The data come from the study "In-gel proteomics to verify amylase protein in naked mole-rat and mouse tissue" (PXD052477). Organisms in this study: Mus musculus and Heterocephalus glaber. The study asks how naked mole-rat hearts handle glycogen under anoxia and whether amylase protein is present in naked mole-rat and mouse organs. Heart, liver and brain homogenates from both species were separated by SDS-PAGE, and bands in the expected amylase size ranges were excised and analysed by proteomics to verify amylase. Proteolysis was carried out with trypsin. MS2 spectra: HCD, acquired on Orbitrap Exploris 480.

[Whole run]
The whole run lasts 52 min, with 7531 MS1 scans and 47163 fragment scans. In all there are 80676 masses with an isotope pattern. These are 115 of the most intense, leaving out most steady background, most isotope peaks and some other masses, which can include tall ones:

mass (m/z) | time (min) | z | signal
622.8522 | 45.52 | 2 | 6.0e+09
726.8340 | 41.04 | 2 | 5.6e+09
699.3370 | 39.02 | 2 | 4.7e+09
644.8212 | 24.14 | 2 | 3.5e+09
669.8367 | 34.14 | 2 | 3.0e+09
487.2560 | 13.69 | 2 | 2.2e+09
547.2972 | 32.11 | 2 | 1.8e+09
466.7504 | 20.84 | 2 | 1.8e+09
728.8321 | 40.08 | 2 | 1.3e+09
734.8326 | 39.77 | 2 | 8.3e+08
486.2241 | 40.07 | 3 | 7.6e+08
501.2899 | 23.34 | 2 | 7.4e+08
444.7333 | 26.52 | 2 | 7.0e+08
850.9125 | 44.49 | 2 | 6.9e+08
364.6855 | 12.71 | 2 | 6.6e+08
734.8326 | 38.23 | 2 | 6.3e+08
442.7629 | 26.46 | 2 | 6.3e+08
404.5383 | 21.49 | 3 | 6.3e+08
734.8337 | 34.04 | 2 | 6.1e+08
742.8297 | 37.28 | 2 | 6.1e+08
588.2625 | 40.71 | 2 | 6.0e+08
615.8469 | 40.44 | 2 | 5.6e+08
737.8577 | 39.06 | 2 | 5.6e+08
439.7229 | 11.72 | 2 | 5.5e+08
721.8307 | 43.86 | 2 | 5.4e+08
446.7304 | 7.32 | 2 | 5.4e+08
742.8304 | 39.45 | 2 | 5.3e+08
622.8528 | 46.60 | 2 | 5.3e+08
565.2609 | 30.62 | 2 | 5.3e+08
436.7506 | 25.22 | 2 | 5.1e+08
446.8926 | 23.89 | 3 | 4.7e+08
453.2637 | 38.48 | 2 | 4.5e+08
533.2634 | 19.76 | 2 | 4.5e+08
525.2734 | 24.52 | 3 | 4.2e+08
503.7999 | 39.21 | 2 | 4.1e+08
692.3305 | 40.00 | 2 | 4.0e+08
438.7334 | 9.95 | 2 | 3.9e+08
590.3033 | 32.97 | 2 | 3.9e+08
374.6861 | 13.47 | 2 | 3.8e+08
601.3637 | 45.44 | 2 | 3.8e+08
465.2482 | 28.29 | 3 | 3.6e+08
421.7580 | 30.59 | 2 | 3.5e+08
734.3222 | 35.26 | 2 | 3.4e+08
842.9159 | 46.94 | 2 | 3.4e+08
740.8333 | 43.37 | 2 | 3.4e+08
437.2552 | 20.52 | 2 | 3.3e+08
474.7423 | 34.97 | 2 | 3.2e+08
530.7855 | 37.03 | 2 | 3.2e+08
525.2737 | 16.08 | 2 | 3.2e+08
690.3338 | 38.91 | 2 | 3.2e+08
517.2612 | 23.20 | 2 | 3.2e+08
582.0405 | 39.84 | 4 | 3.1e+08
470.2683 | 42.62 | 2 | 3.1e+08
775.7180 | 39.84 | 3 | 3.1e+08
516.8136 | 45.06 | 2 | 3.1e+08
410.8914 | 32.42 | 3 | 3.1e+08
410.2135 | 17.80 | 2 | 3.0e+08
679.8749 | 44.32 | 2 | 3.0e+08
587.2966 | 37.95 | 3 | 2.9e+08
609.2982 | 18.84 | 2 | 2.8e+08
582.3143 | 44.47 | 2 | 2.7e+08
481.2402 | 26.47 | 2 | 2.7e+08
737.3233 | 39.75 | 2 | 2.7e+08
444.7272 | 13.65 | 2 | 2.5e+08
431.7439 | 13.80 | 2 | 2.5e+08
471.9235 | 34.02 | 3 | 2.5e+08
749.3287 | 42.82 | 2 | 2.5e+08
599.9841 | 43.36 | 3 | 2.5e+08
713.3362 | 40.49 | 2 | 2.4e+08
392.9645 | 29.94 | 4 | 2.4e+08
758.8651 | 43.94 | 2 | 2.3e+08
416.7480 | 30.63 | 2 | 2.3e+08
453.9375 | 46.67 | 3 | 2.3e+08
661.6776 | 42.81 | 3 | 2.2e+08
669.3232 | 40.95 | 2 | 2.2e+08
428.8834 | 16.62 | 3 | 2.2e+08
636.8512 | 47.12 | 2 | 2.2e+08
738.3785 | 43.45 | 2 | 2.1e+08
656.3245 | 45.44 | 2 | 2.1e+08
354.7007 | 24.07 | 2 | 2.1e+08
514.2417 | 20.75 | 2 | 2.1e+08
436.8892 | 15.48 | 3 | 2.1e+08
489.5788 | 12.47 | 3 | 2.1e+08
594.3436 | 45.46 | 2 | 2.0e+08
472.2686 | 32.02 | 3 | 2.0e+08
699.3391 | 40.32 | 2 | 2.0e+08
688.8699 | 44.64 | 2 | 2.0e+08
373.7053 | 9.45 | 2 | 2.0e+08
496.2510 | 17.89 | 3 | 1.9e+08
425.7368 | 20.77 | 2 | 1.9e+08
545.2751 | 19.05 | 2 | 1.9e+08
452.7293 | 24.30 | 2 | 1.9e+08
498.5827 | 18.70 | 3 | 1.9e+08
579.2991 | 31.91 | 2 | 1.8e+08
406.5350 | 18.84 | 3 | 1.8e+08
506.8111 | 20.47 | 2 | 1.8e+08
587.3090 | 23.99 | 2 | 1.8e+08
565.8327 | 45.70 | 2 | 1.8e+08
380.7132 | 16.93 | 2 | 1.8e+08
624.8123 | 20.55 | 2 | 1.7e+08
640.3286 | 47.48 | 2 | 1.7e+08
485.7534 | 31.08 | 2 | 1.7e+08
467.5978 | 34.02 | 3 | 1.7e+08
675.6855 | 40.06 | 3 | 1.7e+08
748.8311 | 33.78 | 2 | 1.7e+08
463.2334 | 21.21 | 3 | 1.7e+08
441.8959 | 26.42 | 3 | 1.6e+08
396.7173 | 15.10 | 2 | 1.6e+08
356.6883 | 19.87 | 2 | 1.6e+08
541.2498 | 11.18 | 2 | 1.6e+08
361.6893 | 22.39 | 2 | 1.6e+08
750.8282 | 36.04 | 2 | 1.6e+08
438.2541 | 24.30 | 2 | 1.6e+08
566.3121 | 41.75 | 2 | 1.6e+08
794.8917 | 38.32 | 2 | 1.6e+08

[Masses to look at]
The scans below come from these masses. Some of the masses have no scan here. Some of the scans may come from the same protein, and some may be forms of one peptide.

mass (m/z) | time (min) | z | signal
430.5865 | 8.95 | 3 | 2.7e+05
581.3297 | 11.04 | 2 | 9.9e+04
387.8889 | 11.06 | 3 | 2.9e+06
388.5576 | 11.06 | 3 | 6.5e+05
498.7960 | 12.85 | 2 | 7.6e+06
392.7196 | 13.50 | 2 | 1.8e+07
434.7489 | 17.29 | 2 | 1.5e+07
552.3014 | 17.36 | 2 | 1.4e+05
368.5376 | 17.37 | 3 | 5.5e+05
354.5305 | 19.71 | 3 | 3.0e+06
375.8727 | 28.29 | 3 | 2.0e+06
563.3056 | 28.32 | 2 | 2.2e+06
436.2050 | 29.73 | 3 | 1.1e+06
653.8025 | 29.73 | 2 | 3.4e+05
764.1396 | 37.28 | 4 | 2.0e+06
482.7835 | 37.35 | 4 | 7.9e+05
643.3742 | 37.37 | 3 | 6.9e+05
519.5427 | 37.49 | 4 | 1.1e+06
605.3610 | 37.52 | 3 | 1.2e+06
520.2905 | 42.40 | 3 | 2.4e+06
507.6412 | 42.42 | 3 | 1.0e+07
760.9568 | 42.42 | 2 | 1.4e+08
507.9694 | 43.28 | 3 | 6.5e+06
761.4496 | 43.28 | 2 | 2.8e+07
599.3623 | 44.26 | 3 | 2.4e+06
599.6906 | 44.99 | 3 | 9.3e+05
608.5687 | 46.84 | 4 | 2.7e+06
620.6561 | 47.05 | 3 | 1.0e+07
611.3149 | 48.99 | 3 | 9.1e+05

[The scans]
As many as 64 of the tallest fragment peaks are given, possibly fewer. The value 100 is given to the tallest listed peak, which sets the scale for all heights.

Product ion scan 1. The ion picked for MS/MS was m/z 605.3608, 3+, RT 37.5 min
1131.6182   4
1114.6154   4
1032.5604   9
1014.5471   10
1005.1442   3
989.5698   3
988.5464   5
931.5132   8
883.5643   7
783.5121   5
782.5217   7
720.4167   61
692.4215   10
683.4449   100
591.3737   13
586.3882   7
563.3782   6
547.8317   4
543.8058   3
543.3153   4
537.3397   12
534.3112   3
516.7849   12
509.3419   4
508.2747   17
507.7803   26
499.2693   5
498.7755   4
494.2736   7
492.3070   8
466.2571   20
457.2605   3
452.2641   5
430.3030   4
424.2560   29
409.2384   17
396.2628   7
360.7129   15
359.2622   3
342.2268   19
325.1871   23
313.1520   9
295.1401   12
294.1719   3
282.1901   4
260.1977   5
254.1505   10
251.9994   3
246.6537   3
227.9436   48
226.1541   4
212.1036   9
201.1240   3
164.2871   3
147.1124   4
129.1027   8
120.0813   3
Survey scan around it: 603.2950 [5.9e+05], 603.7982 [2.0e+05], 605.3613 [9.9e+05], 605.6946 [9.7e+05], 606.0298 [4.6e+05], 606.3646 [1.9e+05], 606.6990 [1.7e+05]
Proposed peptide: HRVVVEPNTVPGVAVIK
Assignment confidence: confident
Protein: Enoyl-CoA delta isomerase 1, mitochondrial (Eci1, A0AAX6QI10, Heterocephalus glaber)
Labelled peaks:
mz,ion
683.44,y7+
720.42,b6+
424.26,int(PGVAV)
507.78,b9-H2O++
325.19,int(PGVA)
466.26,b8++
342.23,y7++
409.24,b7++
508.27,b9-NH3++
360.71,b6++
591.37,b5+
516.78,b9++
295.14,int(PNT-H2O)
537.34,int(PGVAVI)
692.42,a6+
1014.55,b9-H2O+
254.15,int(VPG)
313.15,int(PNT)
1032.56,b9+
212.10,int(PN)
492.31,b4+
129.10,y1-H2O+
931.51,b8+
883.56,y9+
586.39,y6+
782.52,y8+
563.38,a5+
260.20,y2+
147.11,y1+
430.30,y4+
1131.62,b10+
547.83,y11++
1114.62,b10-NH3+
201.12,int(TV)
294.17,b2+
359.26,y3+
457.26,b8-H2O++
246.65,b4++

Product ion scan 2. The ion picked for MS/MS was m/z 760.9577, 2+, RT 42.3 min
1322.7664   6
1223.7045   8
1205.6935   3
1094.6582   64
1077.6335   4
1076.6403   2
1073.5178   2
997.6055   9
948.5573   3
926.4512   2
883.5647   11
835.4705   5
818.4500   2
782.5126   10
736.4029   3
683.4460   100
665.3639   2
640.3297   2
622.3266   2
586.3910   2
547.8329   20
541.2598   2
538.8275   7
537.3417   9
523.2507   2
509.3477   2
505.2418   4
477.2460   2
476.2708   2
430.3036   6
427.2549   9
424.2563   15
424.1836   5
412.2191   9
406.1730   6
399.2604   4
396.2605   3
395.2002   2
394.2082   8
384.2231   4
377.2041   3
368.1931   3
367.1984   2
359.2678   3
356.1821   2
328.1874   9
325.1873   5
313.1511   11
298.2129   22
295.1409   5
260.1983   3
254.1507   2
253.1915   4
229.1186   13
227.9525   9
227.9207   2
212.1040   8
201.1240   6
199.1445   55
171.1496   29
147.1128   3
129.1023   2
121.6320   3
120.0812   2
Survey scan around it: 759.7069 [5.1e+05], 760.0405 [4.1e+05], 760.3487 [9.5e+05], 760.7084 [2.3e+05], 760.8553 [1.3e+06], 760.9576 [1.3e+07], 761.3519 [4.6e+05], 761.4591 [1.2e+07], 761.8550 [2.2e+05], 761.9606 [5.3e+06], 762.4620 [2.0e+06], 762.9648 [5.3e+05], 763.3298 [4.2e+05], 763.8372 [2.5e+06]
Relative to scan 1, the neutral mass is about 293.16 Da lighter. The peaks in common include that scan's y2+, y3+, y4+, y6+, y7+, y8+, y9+ and y11++. Shifted by that mass: scan 1's b4+ to 199.14 (b2+ here), b5+ to 298.21 (b3+ here), b6+ to 427.25 (b4+ here).
Proposed peptide: VVVEPNTVPGVAVIK
Assignment confidence: confident
Protein: Enoyl-CoA delta isomerase 1, mitochondrial (Eci1, A0AAX6QI10, Heterocephalus glaber)
Labelled peaks:
mz,ion
683.45,y7+
1094.66,y11+
199.14,b2+
171.15,a2+
298.21,b3+
547.83,y11++
424.26,int(PGVAV)
229.12,int(VE)
313.15,int(PNT)
883.56,y9+
782.51,y8+
997.61,y10+
328.19,int(VVE)
412.22,int(PNTV)
537.34,int(PGVAVI)
427.25,b4+
1223.70,y12+
212.10,int(PN)
538.83,y11-H2O++
1322.77,y13+
430.30,y4+
201.12,int(TV)
295.14,int(PNT-H2O)
325.19,int(PGVA)
399.26,a4+
1077.63,y11-NH3+
147.11,y1+
1205.69,y12-H2O+
260.20,y2+
359.27,y3+
129.10,y1-H2O+
254.15,int(VPG)
586.39,y6+
1076.64,y11-H2O+

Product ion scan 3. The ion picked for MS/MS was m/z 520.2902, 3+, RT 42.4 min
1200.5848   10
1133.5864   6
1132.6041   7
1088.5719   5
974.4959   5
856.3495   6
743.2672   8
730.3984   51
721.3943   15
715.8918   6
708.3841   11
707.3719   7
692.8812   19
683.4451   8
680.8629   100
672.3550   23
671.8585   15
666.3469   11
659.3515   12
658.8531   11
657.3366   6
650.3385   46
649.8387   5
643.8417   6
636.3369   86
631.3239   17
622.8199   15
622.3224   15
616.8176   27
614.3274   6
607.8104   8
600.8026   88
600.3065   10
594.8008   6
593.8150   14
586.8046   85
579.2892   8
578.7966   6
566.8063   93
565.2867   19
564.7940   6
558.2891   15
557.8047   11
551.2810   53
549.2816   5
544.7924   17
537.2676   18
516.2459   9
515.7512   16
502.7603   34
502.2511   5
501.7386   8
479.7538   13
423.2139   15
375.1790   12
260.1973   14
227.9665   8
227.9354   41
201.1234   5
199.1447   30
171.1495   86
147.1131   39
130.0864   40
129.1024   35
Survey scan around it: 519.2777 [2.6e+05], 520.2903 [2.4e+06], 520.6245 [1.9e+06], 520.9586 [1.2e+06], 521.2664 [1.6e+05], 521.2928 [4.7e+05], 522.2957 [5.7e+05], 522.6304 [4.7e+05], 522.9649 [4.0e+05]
Proposed peptide: unidentified

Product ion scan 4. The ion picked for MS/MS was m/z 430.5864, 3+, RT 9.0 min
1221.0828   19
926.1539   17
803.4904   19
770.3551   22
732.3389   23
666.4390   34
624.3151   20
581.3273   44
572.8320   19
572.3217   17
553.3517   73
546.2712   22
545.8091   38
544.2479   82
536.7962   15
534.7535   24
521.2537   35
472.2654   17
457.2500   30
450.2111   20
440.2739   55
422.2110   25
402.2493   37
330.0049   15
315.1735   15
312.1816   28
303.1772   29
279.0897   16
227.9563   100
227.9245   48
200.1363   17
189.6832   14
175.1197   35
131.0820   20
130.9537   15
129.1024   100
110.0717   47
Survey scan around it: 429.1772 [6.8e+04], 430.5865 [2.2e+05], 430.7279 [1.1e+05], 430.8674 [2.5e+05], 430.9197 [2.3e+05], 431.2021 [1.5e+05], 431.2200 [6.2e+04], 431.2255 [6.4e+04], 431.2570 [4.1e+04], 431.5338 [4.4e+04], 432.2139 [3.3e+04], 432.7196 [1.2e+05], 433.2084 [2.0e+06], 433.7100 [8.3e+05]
Proposed peptide: KATADHLIKHR
Assignment confidence: confident
Protein: a variant or close relative of Enoyl-CoA delta isomerase 1, mitochondrial (Eci1, A0AAX6QI10, Heterocephalus glaber)
Labelled peaks:
mz,ion
553.35,y4+
440.27,y3+
110.07,H immonium
581.33,y10++
545.81,y9++
402.25,y6++
175.12,y1+
666.44,y5+
312.18,y2+
624.32,b6+
803.49,y6+
200.14,b2+
572.32,y10-H2O++
536.80,y9-H2O++

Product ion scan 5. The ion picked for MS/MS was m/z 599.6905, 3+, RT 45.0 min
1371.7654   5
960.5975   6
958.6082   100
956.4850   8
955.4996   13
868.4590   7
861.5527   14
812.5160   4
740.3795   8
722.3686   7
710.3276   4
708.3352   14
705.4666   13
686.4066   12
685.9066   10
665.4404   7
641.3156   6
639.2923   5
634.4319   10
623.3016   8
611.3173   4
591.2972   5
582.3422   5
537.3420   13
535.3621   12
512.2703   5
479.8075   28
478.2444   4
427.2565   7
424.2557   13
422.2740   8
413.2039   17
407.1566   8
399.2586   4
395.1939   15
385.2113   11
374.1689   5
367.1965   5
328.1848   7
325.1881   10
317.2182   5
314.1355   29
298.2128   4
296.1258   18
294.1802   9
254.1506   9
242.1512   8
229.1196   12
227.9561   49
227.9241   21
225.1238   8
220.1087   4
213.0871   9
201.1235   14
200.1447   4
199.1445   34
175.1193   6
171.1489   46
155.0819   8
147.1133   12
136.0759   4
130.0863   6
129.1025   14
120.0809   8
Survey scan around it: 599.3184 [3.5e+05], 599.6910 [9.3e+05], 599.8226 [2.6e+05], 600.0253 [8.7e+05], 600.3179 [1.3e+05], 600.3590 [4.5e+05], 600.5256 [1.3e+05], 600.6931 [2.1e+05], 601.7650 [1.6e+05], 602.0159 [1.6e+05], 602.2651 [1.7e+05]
Relative to scan 2, the neutral mass is about 276.15 Da heavier. Recurring here: that scan's b2+, b3+, b4+ and y1+. Shifted by that mass, divided by the ion's charge: that scan's y11++ to 685.91 (y13++ here).
Proposed peptide: VVVEPN[Deamidated]TVPGVAVIKFK
Assignment confidence: fairly confident
Protein: Enoyl-CoA delta isomerase 1, mitochondrial (Eci1, A0AAX6QI10, Heterocephalus glaber)
Labelled peaks:
mz,ion
958.61,y9+
171.15,a2+
199.14,b2+
314.14,int(PN[Deamidated]T)
479.81,y9++
296.13,int(PN[Deamidated]T-H2O)
413.20,int(PN[Deamidated]TV)
201.12,int(TV)
129.10,y1-H2O+
861.55,y8+
537.34,int(PGVAVI)
424.26,int(PGVAV)
705.47,y6+
686.41,y13++ isotope
229.12,int(VE)
535.36,y4+
147.11,y1+
325.19,int(PGVA)
685.91,y13++
634.43,y5+
294.18,y2+
213.09,int(PN[Deamidated])
254.15,int(VPG)
422.27,y3+
120.08,F immonium
740.38,b7+
155.08,int(PG)
427.26,b4+
328.18,int(VVE)
722.37,b7-H2O+
130.09,y1-NH3+
298.21,b3+
399.26,a4+

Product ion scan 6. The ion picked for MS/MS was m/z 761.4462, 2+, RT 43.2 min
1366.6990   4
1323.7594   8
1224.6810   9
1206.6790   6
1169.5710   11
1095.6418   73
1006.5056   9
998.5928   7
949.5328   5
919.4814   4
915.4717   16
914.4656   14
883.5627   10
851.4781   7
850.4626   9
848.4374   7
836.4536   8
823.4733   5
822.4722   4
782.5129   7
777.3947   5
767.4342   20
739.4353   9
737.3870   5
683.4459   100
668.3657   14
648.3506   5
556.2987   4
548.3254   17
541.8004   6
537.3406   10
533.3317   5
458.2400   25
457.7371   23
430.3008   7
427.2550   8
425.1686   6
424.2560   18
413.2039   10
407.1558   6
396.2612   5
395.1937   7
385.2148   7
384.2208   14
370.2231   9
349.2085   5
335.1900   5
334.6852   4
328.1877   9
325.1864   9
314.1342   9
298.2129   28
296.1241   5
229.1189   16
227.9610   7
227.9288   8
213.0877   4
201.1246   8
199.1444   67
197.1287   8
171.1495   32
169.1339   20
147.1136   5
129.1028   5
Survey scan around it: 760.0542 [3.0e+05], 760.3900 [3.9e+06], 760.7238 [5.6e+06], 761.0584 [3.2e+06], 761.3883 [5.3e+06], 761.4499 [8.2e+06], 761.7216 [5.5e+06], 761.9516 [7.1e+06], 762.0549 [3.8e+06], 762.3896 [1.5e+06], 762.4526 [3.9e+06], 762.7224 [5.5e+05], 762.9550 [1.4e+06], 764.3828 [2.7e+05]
Compared with scan 2, the neutral mass is about 0.98 Da heavier. Shared peaks include scan 2's b2+, b3+, b4+, y1+, y4+, y7+, y8+ and y9+. Moved by the same mass, divided by the ion's charge: scan 2's y10+ to 998.59, y11+ to 1095.64, y11++ to 548.33, y12+ to 1224.68, y13+ to 1323.76.
Proposed peptide: VVVEPN[Deamidated]TVPGVAVIK
Assignment confidence: confident
Protein: Enoyl-CoA delta isomerase 1, mitochondrial (Eci1, A0AAX6QI10, Heterocephalus glaber)
Labelled peaks:
mz,ion
683.45,y7+
1095.64,y11+
199.14,b2+
171.15,a2+
298.21,b3+
169.13,int(VP-CO)
424.26,int(PGVAV)
548.33,y11++
229.12,int(VE)
537.34,int(PGVAVI)
883.56,y9+
413.20,int(PN[Deamidated]TV)
328.19,int(VVE)
314.13,int(PN[Deamidated]T)
1224.68,y12+
325.19,int(PGVA)
427.26,b4+
1323.76,y13+
197.13,int(VP)
201.12,int(TV)
998.59,y10+
782.51,y8+
430.30,y4+
1206.68,y12-H2O+
129.10,y1-H2O+
296.12,int(PN[Deamidated]T-H2O)
147.11,y1+
919.48,b9-NH3+
213.09,int(PN[Deamidated])

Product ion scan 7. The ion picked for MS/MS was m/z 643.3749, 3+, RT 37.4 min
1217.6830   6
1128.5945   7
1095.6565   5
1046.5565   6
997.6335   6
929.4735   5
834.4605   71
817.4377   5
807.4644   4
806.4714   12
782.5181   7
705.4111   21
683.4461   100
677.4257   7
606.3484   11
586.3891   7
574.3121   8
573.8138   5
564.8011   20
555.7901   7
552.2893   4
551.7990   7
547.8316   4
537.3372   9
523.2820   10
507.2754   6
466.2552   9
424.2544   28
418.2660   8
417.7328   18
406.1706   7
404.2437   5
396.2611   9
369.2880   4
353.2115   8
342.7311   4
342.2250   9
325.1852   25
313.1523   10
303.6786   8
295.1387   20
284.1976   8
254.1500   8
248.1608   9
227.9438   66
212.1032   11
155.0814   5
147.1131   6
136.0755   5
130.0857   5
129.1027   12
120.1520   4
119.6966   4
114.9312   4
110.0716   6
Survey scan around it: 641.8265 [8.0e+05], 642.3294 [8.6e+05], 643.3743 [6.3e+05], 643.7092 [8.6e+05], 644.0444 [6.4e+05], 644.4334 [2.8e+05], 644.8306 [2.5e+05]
Against scan 1, the neutral mass is about 114.04 Da heavier. Shared peaks include that scan's y1+, y6+, y7+, y7++, y8+ and y11++. Shifted by that mass, divided by the ion's charge: that scan's b4+ to 606.35 (b5+ here), b4++ to 303.68 (b5++ here), b5+ to 705.41 (b6+ here), b6+ to 834.46 (b7+ here), b6++ to 417.73 (b7++ here).
Proposed peptide: NHRVVVEPNTVPGVAVIK
Assignment confidence: confident
Protein: Enoyl-CoA delta isomerase 1, mitochondrial (Eci1, A0AAX6QI10, Heterocephalus glaber)
Labelled peaks:
mz,ion
683.45,y7+
834.46,b7+
424.25,int(PGVAV)
325.19,int(PGVA)
705.41,b6+
295.14,int(PNT-H2O)
564.80,b10-H2O++
417.73,b7++
129.10,y1-H2O+
606.35,b5+
212.10,int(PN)
313.15,int(PNT)
523.28,b9++
537.34,int(PGVAVI)
342.23,y7++
466.26,b8++
303.68,b5++
353.21,b6++
254.15,int(VPG)
284.20,int(AVI)
586.39,y6+
677.43,a6+
782.52,y8+
1128.59,b10-H2O+
110.07,H immonium
507.28,b4+
147.11,y1+
155.08,int(PG)
817.44,b7-NH3+
130.09,y1-NH3+
573.81,b10++
547.83,y11++

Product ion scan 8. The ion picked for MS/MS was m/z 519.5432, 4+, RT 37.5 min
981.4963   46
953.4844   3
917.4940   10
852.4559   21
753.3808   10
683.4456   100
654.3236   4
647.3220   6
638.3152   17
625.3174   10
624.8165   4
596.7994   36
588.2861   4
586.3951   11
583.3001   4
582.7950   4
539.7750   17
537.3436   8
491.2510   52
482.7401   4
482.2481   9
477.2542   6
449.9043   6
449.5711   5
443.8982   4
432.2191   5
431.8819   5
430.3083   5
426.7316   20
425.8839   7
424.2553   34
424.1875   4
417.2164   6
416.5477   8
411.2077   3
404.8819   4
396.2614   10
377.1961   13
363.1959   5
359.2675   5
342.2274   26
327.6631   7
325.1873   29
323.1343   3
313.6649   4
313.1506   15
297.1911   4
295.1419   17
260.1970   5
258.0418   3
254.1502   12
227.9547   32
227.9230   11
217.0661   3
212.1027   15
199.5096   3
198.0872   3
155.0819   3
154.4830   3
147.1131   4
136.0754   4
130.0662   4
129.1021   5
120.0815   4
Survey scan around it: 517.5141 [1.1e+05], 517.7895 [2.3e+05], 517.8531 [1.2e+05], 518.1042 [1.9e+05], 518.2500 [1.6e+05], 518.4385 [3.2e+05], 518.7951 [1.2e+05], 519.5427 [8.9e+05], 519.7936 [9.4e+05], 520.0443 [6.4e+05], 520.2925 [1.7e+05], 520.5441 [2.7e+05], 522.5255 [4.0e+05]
Compared with scan 7, this peptide measures about 147.04 Da heavier. The peaks in common include scan 7's y1+, y6+, y7+ and y7++. Shifted by that mass, divided by the ion's charge: that scan's b4+ to 654.32 (b5+ here), b5+ to 753.38 (b6+ here), b5++ to 377.20 (b6++ here), b6+ to 852.46 (b7+ here), b6++ to 426.73 (b7++ here).
Proposed peptide: M[Oxidation]NHRVVVEPNTVPGVAVIK
Assignment confidence: fairly confident
Protein: Enoyl-CoA delta isomerase 1, mitochondrial (Eci1, A0AAX6QI10, Heterocephalus glaber)
Labelled peaks:
mz,ion
683.45,y7+
491.25,b8++
981.50,b8+
596.80,b10++
424.26,int(PGVAV)
325.19,int(PGVA)
342.23,y7++
852.46,b7+
426.73,b7++
295.14,int(PNT-H2O)
638.32,b11-H2O++
539.78,b9++
212.10,int(PN)
313.15,int(PNT)
377.20,b6++
254.15,int(VPG)
586.40,y6+
917.49,b8-CH4SO+
753.38,b6+
482.25,b8-H2O++
537.34,int(PGVAVI)
327.66,b5++
647.32,b11++
432.22,b11+++ isotope
129.10,y1-H2O+
359.27,y3+
260.20,y2+
431.88,b11+++
430.31,y4+
147.11,y1+
588.29,b10-NH3++
654.32,b5+
482.74,b8-NH3++
155.08,int(PG)
198.09,b2-CH4SO+

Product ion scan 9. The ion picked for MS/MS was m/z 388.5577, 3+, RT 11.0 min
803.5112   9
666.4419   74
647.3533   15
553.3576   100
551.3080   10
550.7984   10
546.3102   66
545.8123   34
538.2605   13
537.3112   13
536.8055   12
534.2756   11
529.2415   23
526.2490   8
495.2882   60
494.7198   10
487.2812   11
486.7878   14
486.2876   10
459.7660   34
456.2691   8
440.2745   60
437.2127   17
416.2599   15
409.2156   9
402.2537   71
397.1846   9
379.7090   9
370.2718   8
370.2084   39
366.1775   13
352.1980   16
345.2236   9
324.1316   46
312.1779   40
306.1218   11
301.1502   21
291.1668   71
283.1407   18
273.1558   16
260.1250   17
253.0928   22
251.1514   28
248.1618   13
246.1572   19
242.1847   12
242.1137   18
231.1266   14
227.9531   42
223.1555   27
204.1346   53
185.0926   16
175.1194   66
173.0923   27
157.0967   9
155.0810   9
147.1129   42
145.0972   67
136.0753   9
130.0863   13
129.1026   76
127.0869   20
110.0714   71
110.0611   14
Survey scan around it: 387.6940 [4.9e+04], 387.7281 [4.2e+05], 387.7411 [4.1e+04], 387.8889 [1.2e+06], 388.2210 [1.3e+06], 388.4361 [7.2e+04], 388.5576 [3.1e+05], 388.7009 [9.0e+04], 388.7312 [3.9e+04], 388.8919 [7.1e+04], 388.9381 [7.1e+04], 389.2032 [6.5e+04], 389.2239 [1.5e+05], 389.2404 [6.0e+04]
Proposed peptide: ATADHLIKHR picked at isotope +2
Assignment confidence: confident
Protein: a variant or close relative of Enoyl-CoA delta isomerase 1, mitochondrial (Eci1, A0AAX6QI10, Heterocephalus glaber)
Labelled peaks:
mz,ion
553.36,y4+
666.44,y5+
110.07,H immonium
402.25,y6++
145.10,a2+
175.12,y1+
546.31,y9++ isotope
495.29,y8++
440.27,y3+
324.13,int(ADH)
312.18,y2+
459.77,y7++
545.81,y9++
251.15,int(HL)
223.16,int(HL-CO)
173.09,b2+
253.09,int(DH)
437.21,int(ADHL)
537.31,y9-H2O++ isotope
366.18,int(DHL)
242.18,int(IK)
536.81,y9-H2O++
155.08,b2-H2O+

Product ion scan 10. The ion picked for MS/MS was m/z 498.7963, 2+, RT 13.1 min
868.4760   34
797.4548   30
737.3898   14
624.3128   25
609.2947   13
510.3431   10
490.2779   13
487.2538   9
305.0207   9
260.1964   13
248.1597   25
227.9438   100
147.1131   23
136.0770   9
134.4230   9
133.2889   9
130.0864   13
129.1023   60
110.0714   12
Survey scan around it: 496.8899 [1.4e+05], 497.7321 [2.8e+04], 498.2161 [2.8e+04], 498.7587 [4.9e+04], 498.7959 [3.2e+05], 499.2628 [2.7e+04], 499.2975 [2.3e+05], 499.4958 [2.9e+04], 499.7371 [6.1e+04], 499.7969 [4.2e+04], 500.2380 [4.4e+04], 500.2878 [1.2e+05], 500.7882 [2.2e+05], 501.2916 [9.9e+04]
Against scan 4, this peptide measures about 293.16 Da lighter. Recurring here: that scan's b6+. Shifted by that mass: scan 4's y3+ to 147.11 (y1+ here), y4+ to 260.20 (y2+ here), y6+ to 510.34 (y4+ here).
Proposed peptide: KATADHLIK
Assignment confidence: confident
Protein: Enoyl-CoA delta isomerase 1, mitochondrial (Eci1, A0AAX6QI10, Heterocephalus glaber)
Labelled peaks:
mz,ion
129.10,y1-H2O+
868.48,y8+
797.45,y7+
624.31,b6+
147.11,y1+
737.39,b7+
260.20,y2+
490.28,parent-NH3++
130.09,y1-NH3+
110.07,H immonium
510.34,y4+
487.25,b5+

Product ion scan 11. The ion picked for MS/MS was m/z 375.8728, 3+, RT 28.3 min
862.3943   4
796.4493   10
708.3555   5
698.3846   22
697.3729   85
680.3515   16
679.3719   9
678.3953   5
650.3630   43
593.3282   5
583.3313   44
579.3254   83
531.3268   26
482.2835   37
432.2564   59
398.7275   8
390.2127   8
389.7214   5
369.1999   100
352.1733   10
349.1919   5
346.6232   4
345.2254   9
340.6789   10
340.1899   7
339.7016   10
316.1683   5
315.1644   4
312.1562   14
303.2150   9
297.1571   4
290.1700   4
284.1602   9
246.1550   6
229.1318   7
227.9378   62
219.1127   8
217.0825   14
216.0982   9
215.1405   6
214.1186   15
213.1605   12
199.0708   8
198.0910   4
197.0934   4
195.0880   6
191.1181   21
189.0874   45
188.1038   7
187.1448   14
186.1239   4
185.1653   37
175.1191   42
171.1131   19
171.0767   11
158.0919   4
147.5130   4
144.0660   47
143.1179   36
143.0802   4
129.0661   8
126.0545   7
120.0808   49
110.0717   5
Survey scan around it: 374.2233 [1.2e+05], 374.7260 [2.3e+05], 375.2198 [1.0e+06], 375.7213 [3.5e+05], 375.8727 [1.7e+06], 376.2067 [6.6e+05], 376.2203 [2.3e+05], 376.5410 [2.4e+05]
Proposed peptide: DTLVNTIGHR
Assignment confidence: confident
Protein: Enoyl-CoA delta isomerase 1, mitochondrial (Eci1, A0AAX6QI10, Heterocephalus glaber)
Labelled peaks:
mz,ion
369.20,y3+
697.37,y6+
189.09,a2+
583.33,y5+
175.12,y1+
482.28,y4+
185.17,int(LV-CO)
143.12,int(IG-CO)
171.11,int(IG)
680.35,y6-NH3+
214.12,int(VN)
217.08,b2+
187.14,int(TL-CO)
312.16,b3-H2O+
213.16,int(LV)
796.45,y7+
352.17,y3-NH3+
340.68,y6-NH3++
216.10,int(NT)
398.73,y7++
390.21,y7-NH3++
199.07,b2-H2O+
340.19,y6-H2O++
188.10,int(NT-CO)
195.09,int(GH)
215.14,int(TL)
389.72,y7-H2O++
110.07,H immonium
349.19,y6++
315.16,int(VNT)
186.12,int(VN-CO)
158.09,y1-NH3+
297.16,int(VNT-H2O)

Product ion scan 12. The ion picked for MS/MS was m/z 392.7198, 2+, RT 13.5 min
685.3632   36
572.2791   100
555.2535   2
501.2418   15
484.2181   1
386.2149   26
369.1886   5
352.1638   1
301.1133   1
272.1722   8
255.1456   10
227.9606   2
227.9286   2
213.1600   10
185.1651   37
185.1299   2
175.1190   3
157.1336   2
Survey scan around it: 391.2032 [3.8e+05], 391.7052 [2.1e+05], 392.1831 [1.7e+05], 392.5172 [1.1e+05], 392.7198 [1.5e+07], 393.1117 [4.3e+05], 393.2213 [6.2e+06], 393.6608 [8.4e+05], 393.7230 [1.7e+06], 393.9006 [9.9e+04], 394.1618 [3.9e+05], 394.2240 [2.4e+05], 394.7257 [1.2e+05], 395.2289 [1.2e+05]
Proposed peptide: VLADNPR
Assignment confidence: confident
Protein: Enoyl-CoA delta isomerase 1, mitochondrial (Eci1, A0AAX6QI10, Heterocephalus glaber)
Labelled peaks:
mz,ion
572.28,y5+
185.17,a2+
685.36,y6+
386.21,y3+
501.24,y4+
213.16,b2+
255.15,y2-NH3+
272.17,y2+
369.19,y3-NH3+
175.12,y1+
555.25,y5-NH3+
185.13,int(LA)
157.13,int(LA-CO)
301.11,int(ADN)
484.22,y4-NH3+

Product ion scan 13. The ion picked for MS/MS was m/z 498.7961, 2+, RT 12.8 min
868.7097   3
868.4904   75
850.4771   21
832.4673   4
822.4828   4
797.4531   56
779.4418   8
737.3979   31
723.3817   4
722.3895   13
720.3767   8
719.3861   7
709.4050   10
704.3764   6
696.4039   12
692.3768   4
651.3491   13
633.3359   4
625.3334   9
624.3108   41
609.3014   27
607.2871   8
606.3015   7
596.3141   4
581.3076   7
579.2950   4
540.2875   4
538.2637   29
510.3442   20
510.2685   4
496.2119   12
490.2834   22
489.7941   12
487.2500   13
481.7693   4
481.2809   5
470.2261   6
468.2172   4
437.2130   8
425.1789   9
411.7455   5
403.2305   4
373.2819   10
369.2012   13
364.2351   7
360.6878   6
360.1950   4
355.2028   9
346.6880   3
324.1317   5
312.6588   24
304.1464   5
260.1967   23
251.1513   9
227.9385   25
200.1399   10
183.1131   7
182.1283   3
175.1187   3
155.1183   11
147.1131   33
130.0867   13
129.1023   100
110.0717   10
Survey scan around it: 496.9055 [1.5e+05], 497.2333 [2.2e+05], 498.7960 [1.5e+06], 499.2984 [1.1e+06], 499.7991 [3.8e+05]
Same precursor as scan 10 and at about the same time. Shared peaks include scan 10's b5+, b6+, b7+, y1+, y2+, y4+, y7+ and y8+.
Proposed peptide: KATADHLIK
Assignment confidence: confident
Protein: Enoyl-CoA delta isomerase 1, mitochondrial (Eci1, A0AAX6QI10, Heterocephalus glaber)
Labelled peaks:
mz,ion
129.10,y1-H2O+
868.49,y8+
797.45,y7+
624.31,b6+
147.11,y1+
737.40,b7+
312.66,b6++
260.20,y2+
490.28,parent-NH3++
850.48,b8+
510.34,y4+
369.20,b7++
130.09,y1-NH3+
487.25,b5+
696.40,y6+
489.79,parent-H2O++
200.14,b2+
709.41,a7+
110.07,H immonium
373.28,y3+
251.15,int(HL)
425.18,int(TADH)
607.29,b6-NH3+
437.21,int(ADHL)
779.44,y7-H2O+
183.11,b2-NH3+
606.30,b6-H2O+
364.24,int(HLI)
719.39,b7-H2O+
360.69,b7-NH3++
470.23,b5-NH3+
304.15,b6-NH3++
324.13,int(ADH)
360.20,b7-H2O++
832.47,b8-H2O+
822.48,a8+
596.31,a6+
182.13,b2-H2O+

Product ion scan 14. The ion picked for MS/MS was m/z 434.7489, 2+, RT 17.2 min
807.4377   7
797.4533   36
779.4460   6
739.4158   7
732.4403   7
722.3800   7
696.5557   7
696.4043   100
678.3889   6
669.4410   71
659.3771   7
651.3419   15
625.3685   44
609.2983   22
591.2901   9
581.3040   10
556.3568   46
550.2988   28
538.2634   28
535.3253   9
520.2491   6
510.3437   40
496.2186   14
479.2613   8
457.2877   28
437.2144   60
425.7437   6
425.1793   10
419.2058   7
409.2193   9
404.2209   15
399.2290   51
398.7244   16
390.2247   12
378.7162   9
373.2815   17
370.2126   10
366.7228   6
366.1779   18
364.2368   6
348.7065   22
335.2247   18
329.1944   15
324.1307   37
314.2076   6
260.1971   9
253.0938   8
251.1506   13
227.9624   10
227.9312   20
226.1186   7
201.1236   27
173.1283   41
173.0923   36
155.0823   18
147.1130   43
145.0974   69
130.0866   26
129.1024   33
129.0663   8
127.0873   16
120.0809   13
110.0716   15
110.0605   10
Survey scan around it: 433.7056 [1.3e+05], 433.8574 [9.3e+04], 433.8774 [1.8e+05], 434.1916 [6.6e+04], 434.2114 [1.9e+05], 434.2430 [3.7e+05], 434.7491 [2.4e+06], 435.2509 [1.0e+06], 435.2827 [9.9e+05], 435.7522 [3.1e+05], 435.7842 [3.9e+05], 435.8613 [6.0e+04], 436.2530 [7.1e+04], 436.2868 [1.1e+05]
Relative to scan 13, the neutral mass is about 128.09 Da lighter. Shared peaks include scan 13's y1+, y2+, y3+, y4+, y6+ and y7+. Shifted by that mass: that scan's b6+ to 496.22 (b5+ here), b7+ to 609.30 (b6+ here), b8+ to 722.38 (b7+ here).
Proposed peptide: ATADHLIK
Assignment confidence: confident
Protein: Enoyl-CoA delta isomerase 1, mitochondrial (Eci1, A0AAX6QI10, Heterocephalus glaber)
Labelled peaks:
mz,ion
696.40,y6+
145.10,a2+
437.21,int(ADHL)
399.23,y7++
625.37,y5+
147.11,y1+
510.34,y4+
324.13,int(ADH)
173.09,b2+
797.45,y7+
129.10,y1-H2O+
130.09,y1-NH3+
609.30,b6+
348.71,y6++
155.08,b2-H2O+
366.18,int(DHL)
373.28,y3+
110.07,H immonium
496.22,b5+
251.15,int(HL)
390.22,y7-H2O++
425.18,int(TADH)
581.30,a6+
260.20,y2+
591.29,b6-H2O+
253.09,int(DH)
479.26,int(DHLI)
722.38,b7+
226.12,b3-H2O+
678.39,y6-H2O+
779.45,y7-H2O+
364.24,int(HLI)
425.74,parent-H2O++
Probable co-eluting peptide: TVIVKGPR (2+), giving b2+ 201.12, b3+ 314.21, y3+ 329.19, y4+ 457.29, y5+ 556.36, y6+ 669.44

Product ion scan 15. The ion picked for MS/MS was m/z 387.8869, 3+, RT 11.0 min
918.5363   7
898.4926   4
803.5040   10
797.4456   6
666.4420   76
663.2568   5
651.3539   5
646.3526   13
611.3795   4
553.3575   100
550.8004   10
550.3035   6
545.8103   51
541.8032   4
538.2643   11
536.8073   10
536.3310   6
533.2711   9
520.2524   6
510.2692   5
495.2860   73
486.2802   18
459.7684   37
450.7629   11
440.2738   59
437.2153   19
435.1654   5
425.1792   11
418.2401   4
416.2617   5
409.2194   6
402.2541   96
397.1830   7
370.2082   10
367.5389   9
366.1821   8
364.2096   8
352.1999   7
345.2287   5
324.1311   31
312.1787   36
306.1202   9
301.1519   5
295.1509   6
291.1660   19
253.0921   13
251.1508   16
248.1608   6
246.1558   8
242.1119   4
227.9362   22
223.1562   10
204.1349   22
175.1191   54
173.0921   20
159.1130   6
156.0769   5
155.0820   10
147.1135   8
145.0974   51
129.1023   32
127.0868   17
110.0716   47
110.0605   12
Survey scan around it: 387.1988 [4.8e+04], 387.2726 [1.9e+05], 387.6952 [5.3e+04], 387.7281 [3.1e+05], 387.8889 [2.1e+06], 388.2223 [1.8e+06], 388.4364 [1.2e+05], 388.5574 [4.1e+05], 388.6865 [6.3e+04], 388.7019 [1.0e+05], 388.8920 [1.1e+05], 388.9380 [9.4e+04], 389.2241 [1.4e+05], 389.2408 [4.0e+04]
Against scan 4, this peptide measures about 128.10 Da lighter. Shared peaks include that scan's y1+, y2+, y3+, y4+, y5+, y6+, y6++ and y9++.
Proposed peptide: ATADHLIKHR
Assignment confidence: confident
Protein: a variant or close relative of Enoyl-CoA delta isomerase 1, mitochondrial (Eci1, A0AAX6QI10, Heterocephalus glaber)
Labelled peaks:
mz,ion
553.36,y4+
402.25,y6++
666.44,y5+
495.29,y8++
440.27,y3+
175.12,y1+
145.10,a2+
545.81,y9++
110.07,H immonium
459.77,y7++
312.18,y2+
324.13,int(ADH)
173.09,b2+
437.22,int(ADHL)
486.28,y8-H2O++
251.15,int(HL)
253.09,int(DH)
450.76,y7-H2O++
425.18,int(TADH)
223.16,int(HL-CO)
536.81,y9-H2O++
803.50,y6+
155.08,b2-H2O+
364.21,y9+++
918.54,y7+
536.33,y4-NH3+
295.15,y2-NH3+

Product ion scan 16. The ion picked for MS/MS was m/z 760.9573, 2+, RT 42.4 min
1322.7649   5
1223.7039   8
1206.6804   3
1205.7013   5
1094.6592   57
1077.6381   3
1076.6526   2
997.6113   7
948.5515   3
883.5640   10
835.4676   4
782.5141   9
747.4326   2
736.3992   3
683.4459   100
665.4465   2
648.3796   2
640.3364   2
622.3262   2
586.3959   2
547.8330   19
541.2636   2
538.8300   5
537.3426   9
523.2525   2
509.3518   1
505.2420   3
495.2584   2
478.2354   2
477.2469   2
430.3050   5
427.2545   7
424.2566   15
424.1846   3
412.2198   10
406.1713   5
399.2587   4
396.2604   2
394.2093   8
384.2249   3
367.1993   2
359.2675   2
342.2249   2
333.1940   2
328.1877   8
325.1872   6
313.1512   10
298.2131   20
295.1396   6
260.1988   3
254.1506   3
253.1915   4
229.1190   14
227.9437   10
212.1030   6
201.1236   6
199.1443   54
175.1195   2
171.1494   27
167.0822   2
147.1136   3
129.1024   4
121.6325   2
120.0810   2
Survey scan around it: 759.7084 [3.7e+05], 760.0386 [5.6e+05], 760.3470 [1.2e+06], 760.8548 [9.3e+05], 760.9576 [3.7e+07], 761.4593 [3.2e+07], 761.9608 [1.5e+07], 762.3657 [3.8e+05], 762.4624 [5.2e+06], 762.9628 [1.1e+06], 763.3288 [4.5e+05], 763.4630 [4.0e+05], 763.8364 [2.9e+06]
Same precursor as scan 2 and at about the same time. Shared peaks include scan 2's y7+, y8+, y9+, y10+, y11+, y11++, y12+ and y13+.
Proposed peptide: VVVEPNTVPGVAVIK
Assignment confidence: confident
Protein: Enoyl-CoA delta isomerase 1, mitochondrial (Eci1, A0AAX6QI10, Heterocephalus glaber)
Labelled peaks:
mz,ion
683.45,y7+
1094.66,y11+
199.14,b2+
171.15,a2+
298.21,b3+
547.83,y11++
424.26,int(PGVAV)
229.12,int(VE)
412.22,int(PNTV)
883.56,y9+
313.15,int(PNT)
537.34,int(PGVAVI)
782.51,y8+
328.19,int(VVE)
1223.70,y12+
427.25,b4+
997.61,y10+
212.10,int(PN)
295.14,int(PNT-H2O)
201.12,int(TV)
325.19,int(PGVA)
1322.76,y13+
1205.70,y12-H2O+
538.83,y11-H2O++
430.31,y4+
399.26,a4+
129.10,y1-H2O+
1077.64,y11-NH3+
1206.68,y12-NH3+
147.11,y1+
260.20,y2+
254.15,int(VPG)
586.40,y6+
342.22,y7++
1076.65,y11-H2O+
359.27,y3+

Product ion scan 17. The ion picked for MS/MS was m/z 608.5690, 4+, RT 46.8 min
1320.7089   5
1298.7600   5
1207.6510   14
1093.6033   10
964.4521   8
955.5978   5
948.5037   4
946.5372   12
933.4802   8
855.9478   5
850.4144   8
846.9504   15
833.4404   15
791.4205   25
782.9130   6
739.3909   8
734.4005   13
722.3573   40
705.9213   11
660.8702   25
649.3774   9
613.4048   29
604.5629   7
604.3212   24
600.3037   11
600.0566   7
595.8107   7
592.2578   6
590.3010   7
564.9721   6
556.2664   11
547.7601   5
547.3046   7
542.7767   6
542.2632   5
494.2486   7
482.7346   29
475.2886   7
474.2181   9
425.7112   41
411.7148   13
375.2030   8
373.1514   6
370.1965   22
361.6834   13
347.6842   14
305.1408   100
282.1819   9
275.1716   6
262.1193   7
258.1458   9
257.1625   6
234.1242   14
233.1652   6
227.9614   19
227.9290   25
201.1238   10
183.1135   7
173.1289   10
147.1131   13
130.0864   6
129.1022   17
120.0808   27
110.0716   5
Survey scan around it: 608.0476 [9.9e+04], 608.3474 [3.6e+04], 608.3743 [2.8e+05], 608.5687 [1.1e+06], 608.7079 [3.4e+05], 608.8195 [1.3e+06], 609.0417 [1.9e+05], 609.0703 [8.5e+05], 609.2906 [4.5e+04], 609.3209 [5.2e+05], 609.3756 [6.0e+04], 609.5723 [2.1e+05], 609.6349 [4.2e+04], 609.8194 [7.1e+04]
Proposed peptide: HREADIQNFINFISRDSIQK
Assignment confidence: confident
Protein: a variant or close relative of Enoyl-CoA delta isomerase 1, mitochondrial (Eci1, A0AAX6QI10, Heterocephalus glaber)
Labelled peaks:
mz,ion
305.14,b5++
425.71,b7++
722.36,b6+
482.73,b8++
120.08,F immonium
791.42,y13++
660.87,y11++
604.32,y10++
129.10,y1-H2O+
833.44,y7+
846.95,y14-NH3++
1207.65,y10+
234.12,int(NF-CO)
361.68,b6++
147.11,y1+
734.40,y12++
946.54,y8+
556.27,b9++
201.12,int(IS)
1093.60,y9+
173.13,int(IS-CO)
474.22,b8-NH3++
258.15,y2-NH3+
964.45,b8+
850.41,b7+
375.20,int(NFI)
475.29,y4+
494.25,b4+
595.81,y10-NH3++
183.11,int(IS-H2O)
262.12,int(NF)
547.30,y9++
782.91,y13-NH3++
130.09,y1-NH3+
275.17,y2+
257.16,y2-H2O+
592.26,b5-NH3+
1320.71,y11+
547.76,b9-NH3++
110.07,H immonium

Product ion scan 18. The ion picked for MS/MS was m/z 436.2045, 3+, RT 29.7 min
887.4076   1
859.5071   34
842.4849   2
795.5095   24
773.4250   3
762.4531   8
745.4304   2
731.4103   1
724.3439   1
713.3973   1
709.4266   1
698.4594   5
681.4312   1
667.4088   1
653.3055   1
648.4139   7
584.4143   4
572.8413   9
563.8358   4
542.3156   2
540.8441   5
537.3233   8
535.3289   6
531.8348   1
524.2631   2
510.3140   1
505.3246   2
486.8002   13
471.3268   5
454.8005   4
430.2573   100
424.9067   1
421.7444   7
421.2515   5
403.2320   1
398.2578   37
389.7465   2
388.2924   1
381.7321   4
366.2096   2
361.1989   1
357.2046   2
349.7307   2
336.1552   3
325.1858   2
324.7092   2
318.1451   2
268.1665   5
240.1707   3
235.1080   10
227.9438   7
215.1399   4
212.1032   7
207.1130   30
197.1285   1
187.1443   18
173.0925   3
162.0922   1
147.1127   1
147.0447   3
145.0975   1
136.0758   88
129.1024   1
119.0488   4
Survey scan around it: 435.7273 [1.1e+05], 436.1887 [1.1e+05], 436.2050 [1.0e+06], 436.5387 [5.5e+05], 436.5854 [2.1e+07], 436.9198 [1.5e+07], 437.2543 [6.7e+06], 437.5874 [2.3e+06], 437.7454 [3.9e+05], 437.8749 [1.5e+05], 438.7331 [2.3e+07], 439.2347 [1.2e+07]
Proposed peptide: NPAHYAEYWR
Assignment confidence: confident
Protein: Enoyl-CoA delta isomerase 1, mitochondrial (Eci1, A0AAX6QI10, Heterocephalus glaber)
Labelled peaks:
mz,ion
136.08,Y immonium
212.10,b2+
524.26,y3+
653.31,y4+
361.20,y2+
724.34,y5+
887.41,y6+

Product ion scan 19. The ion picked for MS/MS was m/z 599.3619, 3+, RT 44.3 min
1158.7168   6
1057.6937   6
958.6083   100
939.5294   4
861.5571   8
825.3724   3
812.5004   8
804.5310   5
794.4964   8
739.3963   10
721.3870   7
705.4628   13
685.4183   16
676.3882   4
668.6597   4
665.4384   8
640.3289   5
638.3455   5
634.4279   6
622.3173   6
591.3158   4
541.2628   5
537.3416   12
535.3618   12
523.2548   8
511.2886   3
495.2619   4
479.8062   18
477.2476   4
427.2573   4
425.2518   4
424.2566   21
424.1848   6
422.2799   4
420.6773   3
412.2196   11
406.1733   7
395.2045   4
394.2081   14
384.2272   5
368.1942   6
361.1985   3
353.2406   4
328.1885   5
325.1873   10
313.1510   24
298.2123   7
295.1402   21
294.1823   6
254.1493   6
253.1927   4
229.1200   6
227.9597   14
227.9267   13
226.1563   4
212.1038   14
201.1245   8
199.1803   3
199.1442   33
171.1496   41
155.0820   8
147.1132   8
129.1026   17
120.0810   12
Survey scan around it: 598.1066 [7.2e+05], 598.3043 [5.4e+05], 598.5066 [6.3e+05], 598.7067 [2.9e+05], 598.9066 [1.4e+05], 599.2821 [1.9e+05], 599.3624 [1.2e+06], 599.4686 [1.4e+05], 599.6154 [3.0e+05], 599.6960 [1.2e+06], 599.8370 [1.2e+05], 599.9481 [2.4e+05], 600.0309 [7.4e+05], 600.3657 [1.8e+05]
Compared with scan 5, this peptide measures about 0.99 Da lighter. Shared peaks include that scan's y2+, y3+, y4+, y5+, y6+, y8+, y9+ and y9++. Moved by the same mass, divided by the ion's charge: that scan's b7+ to 739.40, y13++ to 685.42.
Proposed peptide: VVVEPNTVPGVAVIKFK
Assignment confidence: confident
Protein: Enoyl-CoA delta isomerase 1, mitochondrial (Eci1, A0AAX6QI10, Heterocephalus glaber)
Labelled peaks:
mz,ion
958.61,y9+
171.15,a2+
199.14,b2+
313.15,int(PNT)
424.26,int(PGVAV)
295.14,int(PNT-H2O)
479.81,y9++
129.10,y1-H2O+
685.42,y13++
212.10,int(PN)
705.46,y6+
535.36,y4+
120.08,F immonium
537.34,int(PGVAVI)
412.22,int(PNTV)
739.40,b7+
325.19,int(PGVA)
861.56,y8+
201.12,int(TV)
155.08,int(PG)
147.11,y1+
721.39,b7-H2O+
298.21,b3+
254.15,int(VPG)
294.18,y2+
1057.69,y10+
1158.72,y11+
634.43,y5+
229.12,int(VE)
638.35,b6+
804.53,y7+
328.19,int(VVE)
422.28,y3+
427.26,b4+
353.24,y6++

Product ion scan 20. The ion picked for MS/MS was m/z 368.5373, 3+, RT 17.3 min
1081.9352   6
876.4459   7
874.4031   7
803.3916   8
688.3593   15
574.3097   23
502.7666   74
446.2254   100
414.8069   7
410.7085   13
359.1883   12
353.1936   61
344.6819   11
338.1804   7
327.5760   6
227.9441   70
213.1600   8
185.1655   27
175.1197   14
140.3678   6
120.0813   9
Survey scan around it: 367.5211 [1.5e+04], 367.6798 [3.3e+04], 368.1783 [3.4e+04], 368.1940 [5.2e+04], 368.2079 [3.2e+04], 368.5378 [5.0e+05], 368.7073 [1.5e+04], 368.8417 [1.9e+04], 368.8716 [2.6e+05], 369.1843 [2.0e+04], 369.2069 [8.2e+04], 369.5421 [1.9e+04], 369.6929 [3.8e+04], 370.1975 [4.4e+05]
Proposed peptide: VLADNPRYR
Assignment confidence: confident
Protein: Enoyl-CoA delta isomerase 1, mitochondrial (Eci1, A0AAX6QI10, Heterocephalus glaber)
Labelled peaks:
mz,ion
446.23,y7++
502.77,y8++
353.19,y5++
185.17,a2+
574.31,y4-NH3+
688.36,y5-NH3+
175.12,y1+
410.71,y6++
344.68,y5-NH3++
213.16,b2+
803.39,y6-NH3+
338.18,y2+

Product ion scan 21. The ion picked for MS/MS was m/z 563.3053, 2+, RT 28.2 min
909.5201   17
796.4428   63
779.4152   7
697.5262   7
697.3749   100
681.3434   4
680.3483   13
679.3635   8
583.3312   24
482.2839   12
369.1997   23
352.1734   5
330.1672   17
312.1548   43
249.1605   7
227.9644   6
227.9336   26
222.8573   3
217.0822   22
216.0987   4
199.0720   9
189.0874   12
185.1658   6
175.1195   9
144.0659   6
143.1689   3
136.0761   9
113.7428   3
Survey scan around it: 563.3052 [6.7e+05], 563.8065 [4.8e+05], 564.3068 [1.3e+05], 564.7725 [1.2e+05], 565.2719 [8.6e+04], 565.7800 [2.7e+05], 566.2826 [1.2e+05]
Same neutral mass as scan 11, at another charge and at about the same time. Shared peaks include scan 11's b2+, y1+, y3+, y4+, y5+, y6+ and y7+.
Proposed peptide: DTLVNTIGHR
Assignment confidence: confident
Protein: Enoyl-CoA delta isomerase 1, mitochondrial (Eci1, A0AAX6QI10, Heterocephalus glaber)
Labelled peaks:
mz,ion
697.37,y6+
796.44,y7+
312.15,b3-H2O+
583.33,y5+
369.20,y3+
217.08,b2+
330.17,b3+
909.52,y8+
680.35,y6-NH3+
189.09,a2+
482.28,y4+
199.07,b2-H2O+
175.12,y1+
679.36,y6-H2O+
779.42,y7-NH3+
352.17,y3-NH3+
216.10,int(NT)

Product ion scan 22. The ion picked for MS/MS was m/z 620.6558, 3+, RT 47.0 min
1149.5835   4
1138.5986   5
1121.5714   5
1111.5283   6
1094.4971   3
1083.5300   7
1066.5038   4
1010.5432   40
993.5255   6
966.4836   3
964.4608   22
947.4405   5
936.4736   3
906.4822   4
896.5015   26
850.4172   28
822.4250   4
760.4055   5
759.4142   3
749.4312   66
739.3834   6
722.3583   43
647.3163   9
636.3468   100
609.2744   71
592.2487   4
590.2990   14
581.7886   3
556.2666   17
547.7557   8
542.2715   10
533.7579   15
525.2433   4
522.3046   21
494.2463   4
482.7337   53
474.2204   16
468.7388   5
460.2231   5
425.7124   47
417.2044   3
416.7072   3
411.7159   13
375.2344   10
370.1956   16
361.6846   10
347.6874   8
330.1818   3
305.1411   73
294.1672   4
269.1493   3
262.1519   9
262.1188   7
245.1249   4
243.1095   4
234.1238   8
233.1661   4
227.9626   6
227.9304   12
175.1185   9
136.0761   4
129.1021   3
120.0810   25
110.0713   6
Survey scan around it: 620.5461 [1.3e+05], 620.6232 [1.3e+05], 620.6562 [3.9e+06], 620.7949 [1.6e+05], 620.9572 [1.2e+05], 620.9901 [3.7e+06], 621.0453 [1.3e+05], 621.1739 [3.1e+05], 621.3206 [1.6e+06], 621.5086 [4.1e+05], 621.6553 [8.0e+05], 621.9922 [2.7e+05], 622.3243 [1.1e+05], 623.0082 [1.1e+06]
Against scan 17, the neutral mass is about 571.30 Da lighter. Recurring here: that scan's b5++, b6+, b6++, b7+, b7++, b8+, b8++ and b9++. Shifted by that mass: that scan's y8+ to 375.23 (y3+ here), y9+ to 522.30 (y4+ here), y10+ to 636.35 (y5+ here).
Proposed peptide: HREADIQNFINFISR
Assignment confidence: confident
Protein: a variant or close relative of Enoyl-CoA delta isomerase 1, mitochondrial (Eci1, A0AAX6QI10, Heterocephalus glaber)
Labelled peaks:
mz,ion
636.35,y5+
305.14,b5++
609.27,b5+
749.43,y6+
482.73,b8++
425.71,b7++
722.36,b6+
1010.54,y8+
850.42,b7+
896.50,y7+
120.08,F immonium
964.46,b8+
522.30,y4+
556.27,b9++
474.22,b8-NH3++
375.23,y3+
361.68,b6++
175.12,y1+
262.15,y2+
234.12,int(NF-CO)
547.76,b9-NH3++
1083.53,a9+
262.12,int(NF)
110.07,H immonium
1111.53,b9+
1121.57,y9-NH3+
947.44,b8-NH3+
1138.60,y9+
822.43,a7+
245.12,y2-NH3+
243.11,int(QN)
494.25,b4+
294.17,b2+
592.25,b5-NH3+
1094.50,b9-NH3+
416.71,b7-H2O++

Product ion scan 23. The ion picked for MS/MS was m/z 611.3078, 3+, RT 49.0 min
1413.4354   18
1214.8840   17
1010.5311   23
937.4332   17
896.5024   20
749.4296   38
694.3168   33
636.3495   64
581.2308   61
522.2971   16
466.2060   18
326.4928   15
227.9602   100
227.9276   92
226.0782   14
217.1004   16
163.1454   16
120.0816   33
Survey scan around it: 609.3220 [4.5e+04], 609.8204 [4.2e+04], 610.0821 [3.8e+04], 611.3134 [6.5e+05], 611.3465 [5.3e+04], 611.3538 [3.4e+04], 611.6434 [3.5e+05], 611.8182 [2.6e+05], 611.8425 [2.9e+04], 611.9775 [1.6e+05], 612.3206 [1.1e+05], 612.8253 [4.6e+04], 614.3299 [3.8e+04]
Proposed peptide: HQEADIQNFINFISR
Assignment confidence: confident
Protein: Enoyl-CoA delta isomerase 1, mitochondrial (Eci1, A0AAX6QI10, Heterocephalus glaber)
Labelled peaks:
mz,ion
636.35,y5+
581.23,b5+
749.43,y6+
120.08,F immonium
694.32,b6+
1010.53,y8+
896.50,y7+
466.21,b4+
522.30,y4+

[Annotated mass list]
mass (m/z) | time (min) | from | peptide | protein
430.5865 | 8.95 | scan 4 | KATADHLIKHR | a variant or close relative of Eci1
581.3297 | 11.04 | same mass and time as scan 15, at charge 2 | ATADHLIKHR | a variant or close relative of Eci1
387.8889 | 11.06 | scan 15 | ATADHLIKHR | a variant or close relative of Eci1
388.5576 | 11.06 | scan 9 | ATADHLIKHR picked at isotope +2 | a variant or close relative of Eci1
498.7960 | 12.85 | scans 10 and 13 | KATADHLIK | Eci1
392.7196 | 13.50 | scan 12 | VLADNPR | Eci1
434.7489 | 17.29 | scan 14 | ATADHLIK | Eci1
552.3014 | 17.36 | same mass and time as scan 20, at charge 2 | VLADNPRYR | Eci1
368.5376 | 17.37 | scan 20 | VLADNPRYR | Eci1
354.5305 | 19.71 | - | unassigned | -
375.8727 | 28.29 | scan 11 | DTLVNTIGHR | Eci1
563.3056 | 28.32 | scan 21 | DTLVNTIGHR | Eci1
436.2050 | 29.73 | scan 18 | NPAHYAEYWR | Eci1
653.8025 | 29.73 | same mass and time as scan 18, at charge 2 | NPAHYAEYWR | Eci1
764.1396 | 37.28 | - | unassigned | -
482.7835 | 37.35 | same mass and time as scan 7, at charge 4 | NHRVVVEPNTVPGVAVIK | Eci1
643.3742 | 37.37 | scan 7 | NHRVVVEPNTVPGVAVIK | Eci1
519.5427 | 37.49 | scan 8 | M[Oxidation]NHRVVVEPNTVPGVAVIK | Eci1
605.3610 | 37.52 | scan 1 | HRVVVEPNTVPGVAVIK | Eci1
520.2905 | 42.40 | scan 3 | unassigned | -
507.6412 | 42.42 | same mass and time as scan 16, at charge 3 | VVVEPNTVPGVAVIK | Eci1
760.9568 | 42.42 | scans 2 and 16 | VVVEPNTVPGVAVIK | Eci1
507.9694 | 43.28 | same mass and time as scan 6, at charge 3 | VVVEPN[Deamidated]TVPGVAVIK | Eci1
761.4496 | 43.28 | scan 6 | VVVEPN[Deamidated]TVPGVAVIK | Eci1
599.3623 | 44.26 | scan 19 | VVVEPNTVPGVAVIKFK | Eci1
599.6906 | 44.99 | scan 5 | VVVEPN[Deamidated]TVPGVAVIKFK | Eci1
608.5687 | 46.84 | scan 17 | HREADIQNFINFISRDSIQK | a variant or close relative of Eci1
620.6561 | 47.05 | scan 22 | HREADIQNFINFISR | a variant or close relative of Eci1
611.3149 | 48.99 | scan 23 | HQEADIQNFINFISR | Eci1

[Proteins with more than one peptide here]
- Scans 1, 2, 4, 5, 6, 7, 8, 9, 10, 11, 12, 13, 14, 15, 16, 17, 18, 19, 20, 21, 22 and 23: 16 peptides of Enoyl-CoA delta isomerase 1, mitochondrial (Eci1, A0AAX6QI10, Heterocephalus glaber) or of its close relatives.